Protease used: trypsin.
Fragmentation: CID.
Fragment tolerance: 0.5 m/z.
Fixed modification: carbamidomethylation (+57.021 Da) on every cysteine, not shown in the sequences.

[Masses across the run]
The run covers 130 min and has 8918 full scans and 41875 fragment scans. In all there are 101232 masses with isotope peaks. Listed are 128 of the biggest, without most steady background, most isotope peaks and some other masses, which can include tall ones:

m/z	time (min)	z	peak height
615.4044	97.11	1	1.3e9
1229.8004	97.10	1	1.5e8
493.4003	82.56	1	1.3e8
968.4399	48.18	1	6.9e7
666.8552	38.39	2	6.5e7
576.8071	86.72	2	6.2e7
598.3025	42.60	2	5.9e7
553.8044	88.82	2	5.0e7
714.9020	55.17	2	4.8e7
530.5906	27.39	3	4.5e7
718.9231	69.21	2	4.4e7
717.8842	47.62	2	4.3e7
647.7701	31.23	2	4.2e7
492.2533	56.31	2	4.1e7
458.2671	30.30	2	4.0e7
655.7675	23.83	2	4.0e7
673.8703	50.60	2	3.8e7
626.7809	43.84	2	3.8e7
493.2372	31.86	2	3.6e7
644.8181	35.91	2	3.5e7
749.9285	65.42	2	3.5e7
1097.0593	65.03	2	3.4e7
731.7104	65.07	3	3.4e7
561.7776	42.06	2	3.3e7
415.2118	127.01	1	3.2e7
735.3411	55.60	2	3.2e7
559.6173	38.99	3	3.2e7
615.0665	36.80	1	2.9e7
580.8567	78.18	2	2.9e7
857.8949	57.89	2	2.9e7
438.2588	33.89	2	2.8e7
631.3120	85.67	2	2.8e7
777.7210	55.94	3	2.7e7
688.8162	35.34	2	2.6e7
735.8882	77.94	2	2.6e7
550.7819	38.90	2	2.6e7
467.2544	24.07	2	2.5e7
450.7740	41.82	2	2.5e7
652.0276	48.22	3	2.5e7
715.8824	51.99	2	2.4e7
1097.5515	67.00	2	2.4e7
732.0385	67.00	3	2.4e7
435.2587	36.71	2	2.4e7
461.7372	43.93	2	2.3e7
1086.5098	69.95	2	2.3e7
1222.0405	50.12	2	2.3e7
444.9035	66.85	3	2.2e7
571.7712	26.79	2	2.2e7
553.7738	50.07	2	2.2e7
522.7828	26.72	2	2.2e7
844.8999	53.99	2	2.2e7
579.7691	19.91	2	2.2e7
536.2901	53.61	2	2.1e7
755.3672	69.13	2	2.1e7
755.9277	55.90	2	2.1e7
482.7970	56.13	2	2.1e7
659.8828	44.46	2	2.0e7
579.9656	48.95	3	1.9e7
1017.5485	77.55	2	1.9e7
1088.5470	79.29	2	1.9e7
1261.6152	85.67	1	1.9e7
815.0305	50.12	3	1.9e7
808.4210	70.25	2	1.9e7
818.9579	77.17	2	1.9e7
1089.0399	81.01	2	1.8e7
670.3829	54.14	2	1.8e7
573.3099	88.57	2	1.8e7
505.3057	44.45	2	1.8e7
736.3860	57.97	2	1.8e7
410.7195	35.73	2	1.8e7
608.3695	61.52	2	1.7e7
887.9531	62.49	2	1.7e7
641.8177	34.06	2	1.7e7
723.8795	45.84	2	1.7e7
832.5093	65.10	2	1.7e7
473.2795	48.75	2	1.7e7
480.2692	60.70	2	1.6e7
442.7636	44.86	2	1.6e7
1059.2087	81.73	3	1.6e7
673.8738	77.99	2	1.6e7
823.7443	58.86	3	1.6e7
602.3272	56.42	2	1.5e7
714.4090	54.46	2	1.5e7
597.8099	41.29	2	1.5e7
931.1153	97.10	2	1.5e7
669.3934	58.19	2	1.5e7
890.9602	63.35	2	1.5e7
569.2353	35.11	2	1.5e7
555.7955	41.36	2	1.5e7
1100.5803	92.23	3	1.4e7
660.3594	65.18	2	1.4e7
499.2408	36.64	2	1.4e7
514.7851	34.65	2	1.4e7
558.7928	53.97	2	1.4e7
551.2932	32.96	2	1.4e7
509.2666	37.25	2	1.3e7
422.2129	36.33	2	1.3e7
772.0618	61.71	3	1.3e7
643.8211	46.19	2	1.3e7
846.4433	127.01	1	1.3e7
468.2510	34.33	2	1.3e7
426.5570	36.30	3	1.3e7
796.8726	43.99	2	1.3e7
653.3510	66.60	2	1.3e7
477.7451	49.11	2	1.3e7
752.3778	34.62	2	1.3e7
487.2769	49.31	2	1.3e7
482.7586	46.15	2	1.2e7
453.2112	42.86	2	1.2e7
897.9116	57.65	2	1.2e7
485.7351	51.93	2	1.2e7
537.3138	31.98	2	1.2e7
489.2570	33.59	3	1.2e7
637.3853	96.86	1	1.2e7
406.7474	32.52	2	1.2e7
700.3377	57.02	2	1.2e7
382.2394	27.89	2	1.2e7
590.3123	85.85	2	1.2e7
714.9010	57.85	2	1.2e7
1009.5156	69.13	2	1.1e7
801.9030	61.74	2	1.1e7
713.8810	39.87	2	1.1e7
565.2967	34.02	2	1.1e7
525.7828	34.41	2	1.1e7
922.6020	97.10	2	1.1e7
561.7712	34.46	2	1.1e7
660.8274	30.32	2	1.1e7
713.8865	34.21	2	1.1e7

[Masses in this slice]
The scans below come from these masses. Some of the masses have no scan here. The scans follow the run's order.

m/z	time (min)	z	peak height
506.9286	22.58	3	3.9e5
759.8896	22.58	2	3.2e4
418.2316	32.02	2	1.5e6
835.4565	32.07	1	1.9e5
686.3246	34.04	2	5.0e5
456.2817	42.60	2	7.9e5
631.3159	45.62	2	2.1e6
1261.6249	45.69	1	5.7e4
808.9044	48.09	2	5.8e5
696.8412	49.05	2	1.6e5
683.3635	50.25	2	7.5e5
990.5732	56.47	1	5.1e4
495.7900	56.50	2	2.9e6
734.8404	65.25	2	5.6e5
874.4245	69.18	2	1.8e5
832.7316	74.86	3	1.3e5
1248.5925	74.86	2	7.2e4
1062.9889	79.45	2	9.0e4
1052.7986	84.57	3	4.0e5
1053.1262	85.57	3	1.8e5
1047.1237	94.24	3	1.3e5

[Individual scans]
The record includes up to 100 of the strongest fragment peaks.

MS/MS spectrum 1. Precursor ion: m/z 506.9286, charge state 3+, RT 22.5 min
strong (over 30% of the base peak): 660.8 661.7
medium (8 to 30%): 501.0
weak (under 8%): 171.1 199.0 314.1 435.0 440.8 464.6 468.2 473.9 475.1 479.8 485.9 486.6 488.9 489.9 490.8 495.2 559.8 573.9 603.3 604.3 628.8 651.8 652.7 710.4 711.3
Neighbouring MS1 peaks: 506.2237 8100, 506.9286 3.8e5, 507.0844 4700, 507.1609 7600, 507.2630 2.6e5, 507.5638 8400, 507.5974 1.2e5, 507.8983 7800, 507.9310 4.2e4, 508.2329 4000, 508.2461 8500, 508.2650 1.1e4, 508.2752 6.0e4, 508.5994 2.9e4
Top candidate: VVDSM(ox)TNNLRPTR [almost certain, 99%]
Labelled peaks: 171.1 (a2), 199.0 (b2), 501.0 (parent-H2O(3+)), 559.8 (y9(2+)), 603.3 (y10(2+)), 651.8 (y11-H2O(2+)), 660.8 (y11(2+)), 710.4 (y12(2+))

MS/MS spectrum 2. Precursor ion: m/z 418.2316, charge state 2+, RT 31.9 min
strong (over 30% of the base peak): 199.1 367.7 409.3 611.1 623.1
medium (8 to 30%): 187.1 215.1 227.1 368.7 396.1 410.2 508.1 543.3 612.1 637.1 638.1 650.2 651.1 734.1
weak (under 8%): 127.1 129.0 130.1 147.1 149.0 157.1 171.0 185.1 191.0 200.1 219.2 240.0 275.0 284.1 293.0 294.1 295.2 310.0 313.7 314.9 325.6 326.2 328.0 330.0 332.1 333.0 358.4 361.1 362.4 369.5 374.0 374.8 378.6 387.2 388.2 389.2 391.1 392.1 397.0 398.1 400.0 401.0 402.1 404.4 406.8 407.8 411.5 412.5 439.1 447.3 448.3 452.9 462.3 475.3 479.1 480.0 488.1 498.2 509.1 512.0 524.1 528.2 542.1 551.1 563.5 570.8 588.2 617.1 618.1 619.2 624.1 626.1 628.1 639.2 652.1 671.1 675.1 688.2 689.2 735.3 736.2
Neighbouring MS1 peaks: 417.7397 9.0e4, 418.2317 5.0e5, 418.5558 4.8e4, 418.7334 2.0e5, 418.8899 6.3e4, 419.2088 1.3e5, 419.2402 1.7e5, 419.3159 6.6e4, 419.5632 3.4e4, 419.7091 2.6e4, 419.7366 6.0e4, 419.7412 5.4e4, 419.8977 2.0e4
Top candidate: TPETIFK [highly likely, 90%]
Labelled peaks: 171.0 (a2), 199.1 (b2), 294.1 (y2), 328.0 (b3), 367.7 (y6(2+)), 409.3 (parent-H2O(2+)), 508.1 (y4), 509.1 (y4 isotope), 524.1 (b5-H2O), 619.2 (y5-H2O), 637.1 (y5), 638.1 (y5 isotope), 689.2 (b6), 734.1 (y6)

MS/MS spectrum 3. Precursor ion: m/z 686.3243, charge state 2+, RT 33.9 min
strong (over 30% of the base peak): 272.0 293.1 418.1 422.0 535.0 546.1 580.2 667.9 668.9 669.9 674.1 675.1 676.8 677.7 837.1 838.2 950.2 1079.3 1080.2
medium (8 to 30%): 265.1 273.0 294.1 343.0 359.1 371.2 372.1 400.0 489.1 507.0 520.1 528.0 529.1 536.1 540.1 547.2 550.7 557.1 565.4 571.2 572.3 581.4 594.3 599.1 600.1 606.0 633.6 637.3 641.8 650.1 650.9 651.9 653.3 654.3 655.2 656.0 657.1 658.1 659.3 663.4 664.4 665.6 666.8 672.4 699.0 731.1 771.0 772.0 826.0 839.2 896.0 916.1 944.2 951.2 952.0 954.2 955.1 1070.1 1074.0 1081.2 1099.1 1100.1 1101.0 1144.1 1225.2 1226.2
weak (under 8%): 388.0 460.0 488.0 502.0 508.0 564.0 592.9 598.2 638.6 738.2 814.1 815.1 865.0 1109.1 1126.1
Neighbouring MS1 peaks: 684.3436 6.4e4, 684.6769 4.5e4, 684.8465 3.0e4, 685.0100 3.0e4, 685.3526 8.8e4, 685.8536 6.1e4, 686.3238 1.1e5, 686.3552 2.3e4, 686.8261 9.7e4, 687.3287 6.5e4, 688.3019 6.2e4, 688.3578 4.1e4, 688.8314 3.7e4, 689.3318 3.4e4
Top candidate: YEELYQQN(deam)GVK [highly likely, 90%]
Labelled peaks: 293.1 (b2), 400.0 (y4-H2O), 418.1 (y4), 422.0 (b3), 507.0 (a4), 535.0 (b4), 540.1 (y9(2+)), 546.1 (y5), 547.2 (y5 isotope), 674.1 (y6), 675.1 (y6 isotope), 676.8 (parent-H2O(2+)), 826.0 (b6), 837.1 (y7), 838.2 (y7 isotope), 950.2 (y8), 951.2 (y8 isotope), 954.2 (b7), 955.1 (b7 isotope), 1079.3 (y9), 1080.2 (y9 isotope), 1109.1 (b9-NH3), 1126.1 (b9), 1225.2 (b10), 1226.2 (b10 isotope)

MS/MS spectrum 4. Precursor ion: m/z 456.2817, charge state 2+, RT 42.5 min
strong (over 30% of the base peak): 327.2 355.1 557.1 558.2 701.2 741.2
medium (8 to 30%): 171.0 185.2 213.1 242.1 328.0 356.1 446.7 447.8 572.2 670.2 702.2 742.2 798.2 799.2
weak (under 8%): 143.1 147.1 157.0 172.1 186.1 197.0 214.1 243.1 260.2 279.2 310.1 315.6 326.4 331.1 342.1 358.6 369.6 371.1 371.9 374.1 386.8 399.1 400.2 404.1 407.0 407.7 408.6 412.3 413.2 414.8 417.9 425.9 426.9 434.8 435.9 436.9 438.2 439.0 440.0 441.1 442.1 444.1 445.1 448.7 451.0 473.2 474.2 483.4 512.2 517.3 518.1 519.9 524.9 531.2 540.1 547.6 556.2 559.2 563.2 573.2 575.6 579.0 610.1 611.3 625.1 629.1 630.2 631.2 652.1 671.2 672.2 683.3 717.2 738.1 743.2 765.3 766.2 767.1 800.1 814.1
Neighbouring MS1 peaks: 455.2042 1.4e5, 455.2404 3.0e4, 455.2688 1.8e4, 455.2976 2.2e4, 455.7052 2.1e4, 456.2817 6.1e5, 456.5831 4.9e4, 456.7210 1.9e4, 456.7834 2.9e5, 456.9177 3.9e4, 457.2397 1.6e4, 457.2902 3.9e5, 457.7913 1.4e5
Top candidate: LGALPEALK [almost certain, 99%]
Labelled peaks: 147.1 (y1), 171.0 (b2), 242.1 (b3 or y2-H2O), 331.1 (y3), 355.1 (b4), 356.1 (b4 isotope), 540.1 (y5-NH3), 557.1 (y5), 558.2 (y5 isotope), 670.2 (y6), 671.2 (y6 isotope), 741.2 (y7), 742.2 (y7 isotope), 765.3 (b8), 766.2 (b8 isotope), 798.2 (y8), 799.2 (y8 isotope)

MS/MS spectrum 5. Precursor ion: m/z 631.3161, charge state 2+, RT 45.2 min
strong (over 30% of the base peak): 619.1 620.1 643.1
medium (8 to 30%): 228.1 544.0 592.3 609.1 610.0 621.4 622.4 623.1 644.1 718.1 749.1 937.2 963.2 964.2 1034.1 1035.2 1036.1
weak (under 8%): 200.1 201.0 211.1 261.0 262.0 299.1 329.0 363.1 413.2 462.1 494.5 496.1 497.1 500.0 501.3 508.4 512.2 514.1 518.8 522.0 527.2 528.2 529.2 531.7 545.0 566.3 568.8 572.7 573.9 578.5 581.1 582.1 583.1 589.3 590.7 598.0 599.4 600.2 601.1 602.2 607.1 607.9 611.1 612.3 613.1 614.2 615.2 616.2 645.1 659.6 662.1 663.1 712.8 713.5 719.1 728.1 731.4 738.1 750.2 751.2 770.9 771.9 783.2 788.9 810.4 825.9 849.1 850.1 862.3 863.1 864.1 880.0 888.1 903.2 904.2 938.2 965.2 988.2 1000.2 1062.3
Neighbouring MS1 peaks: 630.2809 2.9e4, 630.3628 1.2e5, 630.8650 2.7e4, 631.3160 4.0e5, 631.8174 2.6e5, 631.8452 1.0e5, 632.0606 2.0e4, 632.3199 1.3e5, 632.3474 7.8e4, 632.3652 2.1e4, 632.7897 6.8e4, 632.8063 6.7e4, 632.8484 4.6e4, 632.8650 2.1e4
Top candidate: NIANMVPPYDK [almost certain, 99%]
Labelled peaks: 228.1 (b2), 299.1 (b3), 522.0 (y4), 544.0 (b5), 545.0 (b5 isotope), 601.1 (y5-H2O), 619.1 (y5), 620.1 (y5 isotope), 622.4 (parent-H2O(2+)), 623.1 (parent-NH3(2+)), 643.1 (b6), 644.1 (b6 isotope), 718.1 (y6), 719.1 (y6 isotope), 963.2 (y8), 964.2 (y8 isotope), 1034.1 (y9), 1035.2 (y9 isotope)

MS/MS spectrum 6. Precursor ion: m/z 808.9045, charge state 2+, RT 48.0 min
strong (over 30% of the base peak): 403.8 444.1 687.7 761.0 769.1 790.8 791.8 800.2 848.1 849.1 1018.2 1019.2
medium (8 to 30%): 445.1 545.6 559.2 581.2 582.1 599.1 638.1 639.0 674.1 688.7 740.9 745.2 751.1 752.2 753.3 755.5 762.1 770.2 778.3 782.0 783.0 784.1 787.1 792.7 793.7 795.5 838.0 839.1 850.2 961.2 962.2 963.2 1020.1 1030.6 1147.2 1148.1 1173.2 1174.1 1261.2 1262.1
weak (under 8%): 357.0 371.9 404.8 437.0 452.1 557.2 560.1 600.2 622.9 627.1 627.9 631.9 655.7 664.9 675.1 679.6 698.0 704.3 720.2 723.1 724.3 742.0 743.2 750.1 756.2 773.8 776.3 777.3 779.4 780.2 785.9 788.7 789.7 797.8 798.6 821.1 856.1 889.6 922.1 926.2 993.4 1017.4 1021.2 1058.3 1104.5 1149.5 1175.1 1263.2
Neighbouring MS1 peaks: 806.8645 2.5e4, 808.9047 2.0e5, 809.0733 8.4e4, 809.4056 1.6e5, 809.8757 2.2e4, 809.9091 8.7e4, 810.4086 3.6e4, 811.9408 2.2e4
Top candidate: ELLNEGLSSDDPSIK [almost certain, 99%]
Labelled peaks: 444.1 (y4), 445.1 (y4 isotope), 452.1 (b4-H2O), 559.2 (y5), 599.1 (b5), 600.2 (b5 isotope), 638.1 (b6-H2O), 674.1 (y6), 675.1 (y6 isotope), 687.7 (y13(2+)), 751.1 (b7-H2O), 752.2 (b7-NH3), 753.3 (b7-NH3 isotope), 761.0 (y7), 769.1 (b7), 770.2 (b7 isotope), 848.1 (y8), 849.1 (y8 isotope), 926.2 (b9-NH3), 961.2 (y9), 962.2 (y9 isotope), 1018.2 (y10), 1019.2 (y10 isotope), 1058.3 (b10), 1173.2 (b11), 1174.1 (b11 isotope), 1261.2 (y12), 1262.1 (y12 isotope)

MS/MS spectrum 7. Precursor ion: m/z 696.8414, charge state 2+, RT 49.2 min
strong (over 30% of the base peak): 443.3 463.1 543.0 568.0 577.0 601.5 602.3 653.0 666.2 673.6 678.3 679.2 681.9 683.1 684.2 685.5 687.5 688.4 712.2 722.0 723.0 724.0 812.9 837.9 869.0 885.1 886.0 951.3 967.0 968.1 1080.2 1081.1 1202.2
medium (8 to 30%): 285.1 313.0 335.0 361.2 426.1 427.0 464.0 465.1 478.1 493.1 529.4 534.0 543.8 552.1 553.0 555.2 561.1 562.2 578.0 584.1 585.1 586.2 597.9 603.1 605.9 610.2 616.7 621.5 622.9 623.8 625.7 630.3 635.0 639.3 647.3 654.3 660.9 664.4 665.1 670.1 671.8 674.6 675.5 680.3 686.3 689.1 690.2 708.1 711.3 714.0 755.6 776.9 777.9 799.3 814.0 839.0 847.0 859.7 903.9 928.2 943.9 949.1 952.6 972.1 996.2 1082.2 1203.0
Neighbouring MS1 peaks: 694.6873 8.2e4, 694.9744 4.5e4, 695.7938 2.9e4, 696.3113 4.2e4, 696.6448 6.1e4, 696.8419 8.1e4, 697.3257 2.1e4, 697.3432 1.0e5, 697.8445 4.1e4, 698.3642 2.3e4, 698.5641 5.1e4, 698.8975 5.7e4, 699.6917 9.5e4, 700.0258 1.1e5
Top candidate: AAGILENFSEGER [highly likely, 85%] or something unlisted [less likely, 15%]
Labelled peaks: 313.0 (b4), 426.1 (b5), 555.2 (b6), 577.0 (y5), 578.0 (y5 isotope), 625.7 (y11(2+)), 687.5 (parent-H2O(2+)), 724.0 (y6), 837.9 (y7), 839.0 (y7 isotope), 967.0 (y8), 968.1 (y8 isotope), 1080.2 (y9), 1081.1 (y9 isotope)

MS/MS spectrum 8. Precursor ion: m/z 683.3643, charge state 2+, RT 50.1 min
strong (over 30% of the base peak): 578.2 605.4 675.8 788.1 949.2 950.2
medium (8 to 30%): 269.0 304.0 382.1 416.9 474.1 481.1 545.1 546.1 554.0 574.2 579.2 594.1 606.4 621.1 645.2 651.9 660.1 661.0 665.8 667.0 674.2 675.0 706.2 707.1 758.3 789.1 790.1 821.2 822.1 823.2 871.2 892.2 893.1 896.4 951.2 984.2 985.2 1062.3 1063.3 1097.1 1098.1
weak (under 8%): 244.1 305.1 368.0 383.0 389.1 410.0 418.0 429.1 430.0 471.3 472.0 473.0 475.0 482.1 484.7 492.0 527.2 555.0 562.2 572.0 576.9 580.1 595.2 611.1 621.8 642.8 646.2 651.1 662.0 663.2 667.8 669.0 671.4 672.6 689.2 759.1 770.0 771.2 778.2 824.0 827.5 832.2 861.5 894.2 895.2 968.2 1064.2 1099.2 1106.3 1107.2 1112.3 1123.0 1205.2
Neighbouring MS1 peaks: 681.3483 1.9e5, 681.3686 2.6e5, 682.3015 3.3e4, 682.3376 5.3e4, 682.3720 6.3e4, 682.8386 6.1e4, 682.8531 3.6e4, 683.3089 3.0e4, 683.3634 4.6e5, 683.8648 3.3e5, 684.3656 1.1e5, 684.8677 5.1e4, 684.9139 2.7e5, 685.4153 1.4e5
Top candidate: GVM(ox)LGADQPVILH [almost certain, 99%]
Labelled peaks: 269.0 (y2), 304.0 (b3), 382.1 (y3), 383.0 (y3 isotope), 389.1 (a4), 416.9 (b4), 418.0 (b4 isotope), 474.1 (b5), 481.1 (y4), 482.1 (y4 isotope), 545.1 (b6), 546.1 (b6 isotope), 578.2 (y5), 579.2 (y5 isotope), 605.4 (y11(2+)), 660.1 (b7), 661.0 (b7 isotope), 674.2 (parent-H2O(2+)), 689.2 (y6-NH3), 706.2 (y6), 770.0 (b8-H2O), 788.1 (b8), 789.1 (b8 isotope), 821.2 (y7), 892.2 (y8), 893.1 (y8 isotope), 949.2 (y9), 950.2 (y9 isotope), 984.2 (b10), 985.2 (b10 isotope), 1062.3 (y10), 1063.3 (y10 isotope)

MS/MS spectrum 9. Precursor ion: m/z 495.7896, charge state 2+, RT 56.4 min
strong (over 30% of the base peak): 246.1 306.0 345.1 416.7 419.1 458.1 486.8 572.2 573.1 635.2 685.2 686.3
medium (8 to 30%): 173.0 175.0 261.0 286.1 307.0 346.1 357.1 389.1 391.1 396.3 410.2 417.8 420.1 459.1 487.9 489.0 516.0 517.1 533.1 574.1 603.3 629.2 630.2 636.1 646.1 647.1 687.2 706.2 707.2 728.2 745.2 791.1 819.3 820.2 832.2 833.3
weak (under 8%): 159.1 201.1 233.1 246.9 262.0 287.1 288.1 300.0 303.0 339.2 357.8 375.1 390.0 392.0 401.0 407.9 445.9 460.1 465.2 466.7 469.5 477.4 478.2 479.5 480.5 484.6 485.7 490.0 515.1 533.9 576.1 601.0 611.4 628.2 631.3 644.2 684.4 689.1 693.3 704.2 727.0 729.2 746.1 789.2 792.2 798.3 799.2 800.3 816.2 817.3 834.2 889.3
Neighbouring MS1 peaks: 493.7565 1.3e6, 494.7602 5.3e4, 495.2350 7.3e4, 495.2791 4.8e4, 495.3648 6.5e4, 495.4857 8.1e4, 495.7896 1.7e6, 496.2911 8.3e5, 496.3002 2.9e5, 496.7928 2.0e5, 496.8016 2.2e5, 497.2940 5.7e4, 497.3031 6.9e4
Top candidate: TGFLNLVAR [almost certain, 99%]
Labelled peaks: 159.1 (b2), 175.0 (y1), 246.1 (y2), 288.1 (b3-H2O), 306.0 (b3), 345.1 (y3), 401.0 (b4-H2O), 416.7 (y7(2+)), 419.1 (b4), 420.1 (b4 isotope), 458.1 (y4), 459.1 (y4 isotope), 486.8 (parent-H2O(2+)), 515.1 (b5-H2O), 516.0 (b5-NH3), 533.1 (b5), 533.9 (b5 isotope), 572.2 (y5), 573.1 (y5 isotope), 628.2 (b6-H2O), 629.2 (b6-NH3), 630.2 (b6-NH3 isotope), 646.1 (b6), 647.1 (b6 isotope), 685.2 (y6), 686.3 (y6 isotope), 728.2 (b7-NH3), 729.2 (b7-NH3 isotope), 745.2 (b7), 746.1 (b7 isotope), 798.3 (b8-H2O), 799.2 (b8-NH3), 800.3 (b8-NH3 isotope), 832.2 (y7), 833.3 (y7 isotope), 889.3 (y8)

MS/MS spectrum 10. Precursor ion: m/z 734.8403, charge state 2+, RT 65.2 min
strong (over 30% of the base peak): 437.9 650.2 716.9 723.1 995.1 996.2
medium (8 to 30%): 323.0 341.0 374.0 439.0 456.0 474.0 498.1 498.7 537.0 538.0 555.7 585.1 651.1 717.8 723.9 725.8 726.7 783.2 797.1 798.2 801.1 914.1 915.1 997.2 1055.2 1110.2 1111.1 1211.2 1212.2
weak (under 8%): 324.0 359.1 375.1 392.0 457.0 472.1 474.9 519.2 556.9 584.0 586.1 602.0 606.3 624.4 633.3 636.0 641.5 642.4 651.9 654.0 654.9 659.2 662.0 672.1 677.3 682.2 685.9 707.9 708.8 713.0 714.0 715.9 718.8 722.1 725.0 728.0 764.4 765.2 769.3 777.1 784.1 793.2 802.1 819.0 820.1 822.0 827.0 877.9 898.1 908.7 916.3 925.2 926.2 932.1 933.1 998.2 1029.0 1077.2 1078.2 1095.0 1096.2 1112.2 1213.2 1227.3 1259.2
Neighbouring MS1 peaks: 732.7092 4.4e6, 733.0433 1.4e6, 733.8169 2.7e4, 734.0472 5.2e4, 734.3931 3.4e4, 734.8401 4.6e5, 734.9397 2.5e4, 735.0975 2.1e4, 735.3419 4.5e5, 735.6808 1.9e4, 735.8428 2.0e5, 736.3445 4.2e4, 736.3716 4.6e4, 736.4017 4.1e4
Top candidate: EGATDPTFLYFAH [almost certain, 99%]
Labelled peaks: 341.0 (b4-H2O), 359.1 (b4), 374.0 (y3), 375.1 (y3 isotope), 456.0 (b5-H2O), 474.0 (b5), 474.9 (b5 isotope), 498.1 (y8(2+)), 537.0 (y4), 538.0 (y4 isotope), 555.7 (y9(2+)), 650.2 (y5), 651.1 (y5 isotope), 654.0 (b7-H2O), 654.9 (b7-H2O isotope), 672.1 (b7), 725.8 (parent-H2O(2+)), 797.1 (y6), 801.1 (b8-H2O), 802.1 (b8-H2O isotope), 914.1 (b9-H2O), 995.1 (y8)

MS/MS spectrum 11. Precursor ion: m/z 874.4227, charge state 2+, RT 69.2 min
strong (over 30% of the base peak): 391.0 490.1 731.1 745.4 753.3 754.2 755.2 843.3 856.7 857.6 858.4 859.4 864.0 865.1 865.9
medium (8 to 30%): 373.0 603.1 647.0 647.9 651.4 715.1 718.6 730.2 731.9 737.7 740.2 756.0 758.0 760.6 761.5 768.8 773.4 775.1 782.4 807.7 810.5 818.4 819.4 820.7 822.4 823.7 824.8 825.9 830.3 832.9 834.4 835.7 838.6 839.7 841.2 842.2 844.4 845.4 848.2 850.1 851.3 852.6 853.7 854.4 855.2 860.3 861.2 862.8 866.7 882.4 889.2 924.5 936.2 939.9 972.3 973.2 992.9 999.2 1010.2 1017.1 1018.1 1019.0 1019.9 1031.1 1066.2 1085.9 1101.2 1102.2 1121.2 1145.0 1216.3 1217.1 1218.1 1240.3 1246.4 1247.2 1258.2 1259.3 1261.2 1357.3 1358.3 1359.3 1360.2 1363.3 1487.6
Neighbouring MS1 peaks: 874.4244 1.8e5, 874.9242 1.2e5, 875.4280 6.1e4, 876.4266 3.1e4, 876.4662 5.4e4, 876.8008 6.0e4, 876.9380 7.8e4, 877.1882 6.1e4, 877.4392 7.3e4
Top candidate: LETGMDELQQIVEDK [almost certain, 99%]
Labelled peaks: 373.0 (a4 or y3-H2O), 391.0 (y3), 490.1 (y4), 603.1 (y5), 647.0 (b6), 731.1 (y6), 731.9 (y6 isotope), 753.3 (y13(2+)), 859.4 (y7), 860.3 (y7 isotope), 865.1 (parent-H2O(2+)), 889.2 (b8), 972.3 (y8), 973.2 (y8 isotope), 999.2 (b9-H2O), 1216.3 (y10), 1217.1 (y10 isotope)

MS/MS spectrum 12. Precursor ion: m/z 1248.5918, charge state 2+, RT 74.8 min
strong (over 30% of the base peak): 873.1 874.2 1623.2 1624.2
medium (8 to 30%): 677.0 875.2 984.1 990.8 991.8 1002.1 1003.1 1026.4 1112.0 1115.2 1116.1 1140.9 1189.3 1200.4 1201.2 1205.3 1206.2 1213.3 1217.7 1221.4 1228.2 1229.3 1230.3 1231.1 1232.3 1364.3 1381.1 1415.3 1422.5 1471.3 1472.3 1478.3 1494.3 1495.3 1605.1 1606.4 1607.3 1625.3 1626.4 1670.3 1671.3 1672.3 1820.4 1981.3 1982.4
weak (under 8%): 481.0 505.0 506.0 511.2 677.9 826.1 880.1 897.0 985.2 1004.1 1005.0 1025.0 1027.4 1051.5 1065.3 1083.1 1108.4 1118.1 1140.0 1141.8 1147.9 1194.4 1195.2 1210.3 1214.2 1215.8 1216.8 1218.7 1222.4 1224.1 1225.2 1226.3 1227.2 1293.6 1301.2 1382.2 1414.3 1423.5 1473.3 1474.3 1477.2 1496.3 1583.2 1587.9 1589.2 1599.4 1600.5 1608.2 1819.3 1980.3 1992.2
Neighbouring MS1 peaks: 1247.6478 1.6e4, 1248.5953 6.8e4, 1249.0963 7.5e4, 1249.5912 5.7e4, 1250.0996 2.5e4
Top candidate: SEGGNAPNVAQGWLLEPVGDGDWK [almost certain, 99%]
Labelled peaks: 505.0 (y4), 677.0 (y6), 677.9 (y6 isotope), 826.1 (b9), 873.1 (y8), 874.2 (y8 isotope), 880.1 (b10-NH3), 897.0 (b10), 984.1 (y9-H2O), 990.8 (y18(2+)), 1002.1 (y9), 1003.1 (y9 isotope), 1026.4 (y19(2+)), 1065.3 (b12-NH3), 1112.0 (y21(2+)), 1115.2 (y10), 1210.3 (y11-H2O), 1228.2 (y11), 1229.3 (y11 isotope), 1364.3 (b14-NH3), 1414.3 (y12), 1471.3 (y13), 1472.3 (y13 isotope), 1494.3 (b15), 1495.3 (b15 isotope), 1599.4 (y14), 1600.5 (y14 isotope)

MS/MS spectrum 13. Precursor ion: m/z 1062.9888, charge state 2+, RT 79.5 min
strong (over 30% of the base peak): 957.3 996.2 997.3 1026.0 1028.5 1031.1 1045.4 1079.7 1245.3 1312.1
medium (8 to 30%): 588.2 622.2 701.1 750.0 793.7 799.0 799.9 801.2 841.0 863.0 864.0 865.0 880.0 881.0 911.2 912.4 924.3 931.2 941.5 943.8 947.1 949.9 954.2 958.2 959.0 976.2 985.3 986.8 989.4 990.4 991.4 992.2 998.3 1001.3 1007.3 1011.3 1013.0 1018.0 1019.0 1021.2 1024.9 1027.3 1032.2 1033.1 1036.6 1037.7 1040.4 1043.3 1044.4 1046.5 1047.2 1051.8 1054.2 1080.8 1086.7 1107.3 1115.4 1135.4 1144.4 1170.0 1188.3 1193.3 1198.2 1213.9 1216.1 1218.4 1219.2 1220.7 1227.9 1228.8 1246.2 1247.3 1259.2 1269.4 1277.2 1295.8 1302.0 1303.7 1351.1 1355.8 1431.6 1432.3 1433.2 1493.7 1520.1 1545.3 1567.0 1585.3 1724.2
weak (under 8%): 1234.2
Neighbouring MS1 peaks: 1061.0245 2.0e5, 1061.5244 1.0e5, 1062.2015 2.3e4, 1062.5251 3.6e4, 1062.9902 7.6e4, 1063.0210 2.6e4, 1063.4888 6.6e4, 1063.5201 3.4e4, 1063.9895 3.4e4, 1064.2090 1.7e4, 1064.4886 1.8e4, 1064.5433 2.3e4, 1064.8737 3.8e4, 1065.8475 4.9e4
Top candidate: DEDGYNWGYNPILWGTPK [highly likely, 90%]
Labelled peaks: 588.2 (y5), 701.1 (y6), 863.0 (b7-NH3), 880.0 (b7), 911.2 (y8), 1188.3 (y10), 1245.3 (y11), 1246.2 (y11 isotope), 1431.6 (y12)

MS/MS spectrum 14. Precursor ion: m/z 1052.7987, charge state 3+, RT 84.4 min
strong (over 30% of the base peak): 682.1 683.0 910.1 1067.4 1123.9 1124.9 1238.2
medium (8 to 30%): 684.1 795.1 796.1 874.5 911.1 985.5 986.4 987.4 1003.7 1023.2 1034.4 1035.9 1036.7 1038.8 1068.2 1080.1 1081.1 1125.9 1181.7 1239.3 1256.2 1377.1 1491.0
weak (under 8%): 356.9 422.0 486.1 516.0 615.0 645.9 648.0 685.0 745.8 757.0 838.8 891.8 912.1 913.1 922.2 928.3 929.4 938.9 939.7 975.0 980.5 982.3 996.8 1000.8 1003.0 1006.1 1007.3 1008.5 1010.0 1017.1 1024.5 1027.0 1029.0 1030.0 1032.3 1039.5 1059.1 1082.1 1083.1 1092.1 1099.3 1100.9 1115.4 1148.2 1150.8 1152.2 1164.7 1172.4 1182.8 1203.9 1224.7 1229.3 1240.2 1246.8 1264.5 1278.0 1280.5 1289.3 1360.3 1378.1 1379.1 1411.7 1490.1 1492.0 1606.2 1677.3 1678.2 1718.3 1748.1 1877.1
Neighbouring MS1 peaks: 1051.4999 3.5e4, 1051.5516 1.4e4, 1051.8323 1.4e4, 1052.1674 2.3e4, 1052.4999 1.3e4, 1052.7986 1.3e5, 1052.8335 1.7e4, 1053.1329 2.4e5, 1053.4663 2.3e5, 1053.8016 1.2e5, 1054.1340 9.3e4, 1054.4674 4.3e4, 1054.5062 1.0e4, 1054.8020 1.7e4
Top candidate: QEVECPDDQYILDAAEEAGIDLPYSCR [almost certain, 99%]
Labelled peaks: 356.9 (b3), 422.0 (y3), 486.1 (b4), 645.9 (b5), 682.1 (y5), 683.0 (y5 isotope), 795.1 (y6), 874.5 (b15(2+)), 910.1 (y7), 911.1 (y7 isotope), 1003.7 (b17(2+)), 1023.2 (y8), 1038.8 (b18(2+)), 1067.4 (b19(2+)), 1080.1 (y9), 1081.1 (y9 isotope), 1123.9 (b20(2+)), 1181.7 (b21(2+)), 1238.2 (b22(2+)), 1256.2 (y22(2+)), 1280.5 (y11), 1360.3 (b11-NH3)

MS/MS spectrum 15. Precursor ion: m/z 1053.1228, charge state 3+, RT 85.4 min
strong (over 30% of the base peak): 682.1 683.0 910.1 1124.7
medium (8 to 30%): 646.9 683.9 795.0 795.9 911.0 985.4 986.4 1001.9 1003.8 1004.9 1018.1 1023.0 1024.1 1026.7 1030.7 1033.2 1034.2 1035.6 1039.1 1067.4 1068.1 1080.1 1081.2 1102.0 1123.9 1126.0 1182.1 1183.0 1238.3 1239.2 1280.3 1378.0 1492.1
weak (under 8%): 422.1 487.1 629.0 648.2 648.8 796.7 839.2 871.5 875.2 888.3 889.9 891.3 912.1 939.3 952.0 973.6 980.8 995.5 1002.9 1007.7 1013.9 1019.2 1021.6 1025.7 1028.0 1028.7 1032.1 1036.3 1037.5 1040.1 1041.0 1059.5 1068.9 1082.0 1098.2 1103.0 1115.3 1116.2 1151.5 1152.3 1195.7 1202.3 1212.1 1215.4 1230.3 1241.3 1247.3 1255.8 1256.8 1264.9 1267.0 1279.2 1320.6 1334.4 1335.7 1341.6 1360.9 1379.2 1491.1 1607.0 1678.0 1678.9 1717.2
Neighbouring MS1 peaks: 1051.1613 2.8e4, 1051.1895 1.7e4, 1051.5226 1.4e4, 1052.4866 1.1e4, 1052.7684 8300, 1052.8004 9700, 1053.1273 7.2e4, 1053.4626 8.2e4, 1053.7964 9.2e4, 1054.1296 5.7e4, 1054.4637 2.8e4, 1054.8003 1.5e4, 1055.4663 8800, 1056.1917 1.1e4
Relative to scan 14, the neutral mass is about 0.97 Da heavier. The peaks in common include scan 14's y3, y5, y6, y7, y8, y9, y11 and y22(2+).
Top candidate: Q(deam)EVECPDDQYILDAAEEAGIDLPYSCR [about even, 55%] or QEVECPDDQ(deam)YILDAAEEAGIDLPYSCR [less likely, 35%]
Same sequence; the site is what is uncertain.
Labelled peaks for the leading candidate: 422.1 (y3), 487.1 (b4), 629.0 (b5-H2O), 646.9 (b5), 682.1 (y5), 683.0 (y5 isotope), 795.0 (y6), 795.9 (y6 isotope), 839.2 (b14(2+)), 910.1 (y7), 911.0 (y7 isotope), 939.3 (b16(2+)), 1003.8 (b17(2+)), 1023.0 (y8), 1024.1 (y8 isotope), 1039.1 (b18(2+)), 1068.1 (b19(2+)), 1080.1 (y9), 1102.0 (b9), 1103.0 (b9 isotope), 1124.7 (b20(2+)), 1182.1 (b21(2+)), 1238.3 (b22(2+)), 1255.8 (y22(2+)), 1280.3 (y11), 1492.1 (b26(2+))

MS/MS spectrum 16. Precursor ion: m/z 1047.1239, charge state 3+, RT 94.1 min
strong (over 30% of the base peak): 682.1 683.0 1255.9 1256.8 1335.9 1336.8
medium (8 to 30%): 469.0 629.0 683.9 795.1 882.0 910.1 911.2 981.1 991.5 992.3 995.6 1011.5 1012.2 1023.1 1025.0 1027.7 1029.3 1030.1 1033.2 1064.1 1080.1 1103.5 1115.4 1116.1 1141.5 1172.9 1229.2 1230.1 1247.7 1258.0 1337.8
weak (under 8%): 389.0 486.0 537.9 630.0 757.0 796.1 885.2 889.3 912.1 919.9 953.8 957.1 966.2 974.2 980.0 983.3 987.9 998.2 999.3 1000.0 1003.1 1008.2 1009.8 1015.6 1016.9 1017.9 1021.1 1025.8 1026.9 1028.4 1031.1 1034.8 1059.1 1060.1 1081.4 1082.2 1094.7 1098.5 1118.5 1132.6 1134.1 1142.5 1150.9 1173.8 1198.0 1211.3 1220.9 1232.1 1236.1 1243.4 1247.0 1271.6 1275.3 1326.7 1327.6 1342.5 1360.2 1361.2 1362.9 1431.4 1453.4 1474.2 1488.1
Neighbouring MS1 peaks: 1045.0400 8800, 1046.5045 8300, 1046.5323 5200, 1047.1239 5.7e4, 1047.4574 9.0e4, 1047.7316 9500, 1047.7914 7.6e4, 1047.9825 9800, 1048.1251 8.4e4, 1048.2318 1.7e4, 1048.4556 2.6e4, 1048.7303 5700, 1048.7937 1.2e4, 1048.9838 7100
Relative to scan 14, this peptide measures about 17.02 Da lighter. Recurring here: that scan's y5, y6, y7 and y22(2+). Moved by the same mass, divided by the ion's charge: scan 14's b4 to 469.0, b5 to 629.0, b18(2+) to 1030.1, b20(2+) to 1115.4, b21(2+) to 1172.9.
Top candidate: (pyro)-QEVECPDDQYILDAAEEAGIDLPYSCR [highly likely, 90%]
Labelled peaks: 469.0 (b4), 629.0 (b5), 630.0 (b5 isotope), 682.1 (y5), 683.0 (y5 isotope), 795.1 (y6), 796.1 (y6 isotope), 910.1 (y7), 911.2 (y7 isotope), 1030.1 (b18(2+)), 1115.4 (b20(2+)), 1172.9 (b21(2+)), 1229.2 (b10-H2O or b22(2+)), 1255.9 (y22(2+)), 1335.9 (y23(2+))

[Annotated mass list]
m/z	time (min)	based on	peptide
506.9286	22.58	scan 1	VVDSM(ox)TNNLRPTR
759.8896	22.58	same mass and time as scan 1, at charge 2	VVDSM(ox)TNNLRPTR
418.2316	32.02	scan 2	TPETIFK
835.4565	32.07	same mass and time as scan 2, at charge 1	TPETIFK
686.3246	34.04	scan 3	YEELYQQN(deam)GVK
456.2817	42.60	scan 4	LGALPEALK
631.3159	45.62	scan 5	NIANMVPPYDK
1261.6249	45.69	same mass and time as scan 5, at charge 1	NIANMVPPYDK
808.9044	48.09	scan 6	ELLNEGLSSDDPSIK
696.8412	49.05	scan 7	AAGILENFSEGER
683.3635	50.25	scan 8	GVM(ox)LGADQPVILH
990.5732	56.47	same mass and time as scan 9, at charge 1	TGFLNLVAR
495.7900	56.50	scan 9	TGFLNLVAR
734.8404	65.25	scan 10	EGATDPTFLYFAH
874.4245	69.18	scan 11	LETGMDELQQIVEDK
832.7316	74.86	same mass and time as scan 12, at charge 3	SEGGNAPNVAQGWLLEPVGDGDWK
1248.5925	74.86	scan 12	SEGGNAPNVAQGWLLEPVGDGDWK
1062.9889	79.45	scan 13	DEDGYNWGYNPILWGTPK
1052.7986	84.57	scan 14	QEVECPDDQYILDAAEEAGIDLPYSCR
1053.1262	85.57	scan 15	Q(deam)EVECPDDQYILDAAEEAGIDLPYSCR (site uncertain)
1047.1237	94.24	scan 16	(pyro)-QEVECPDDQYILDAAEEAGIDLPYSCR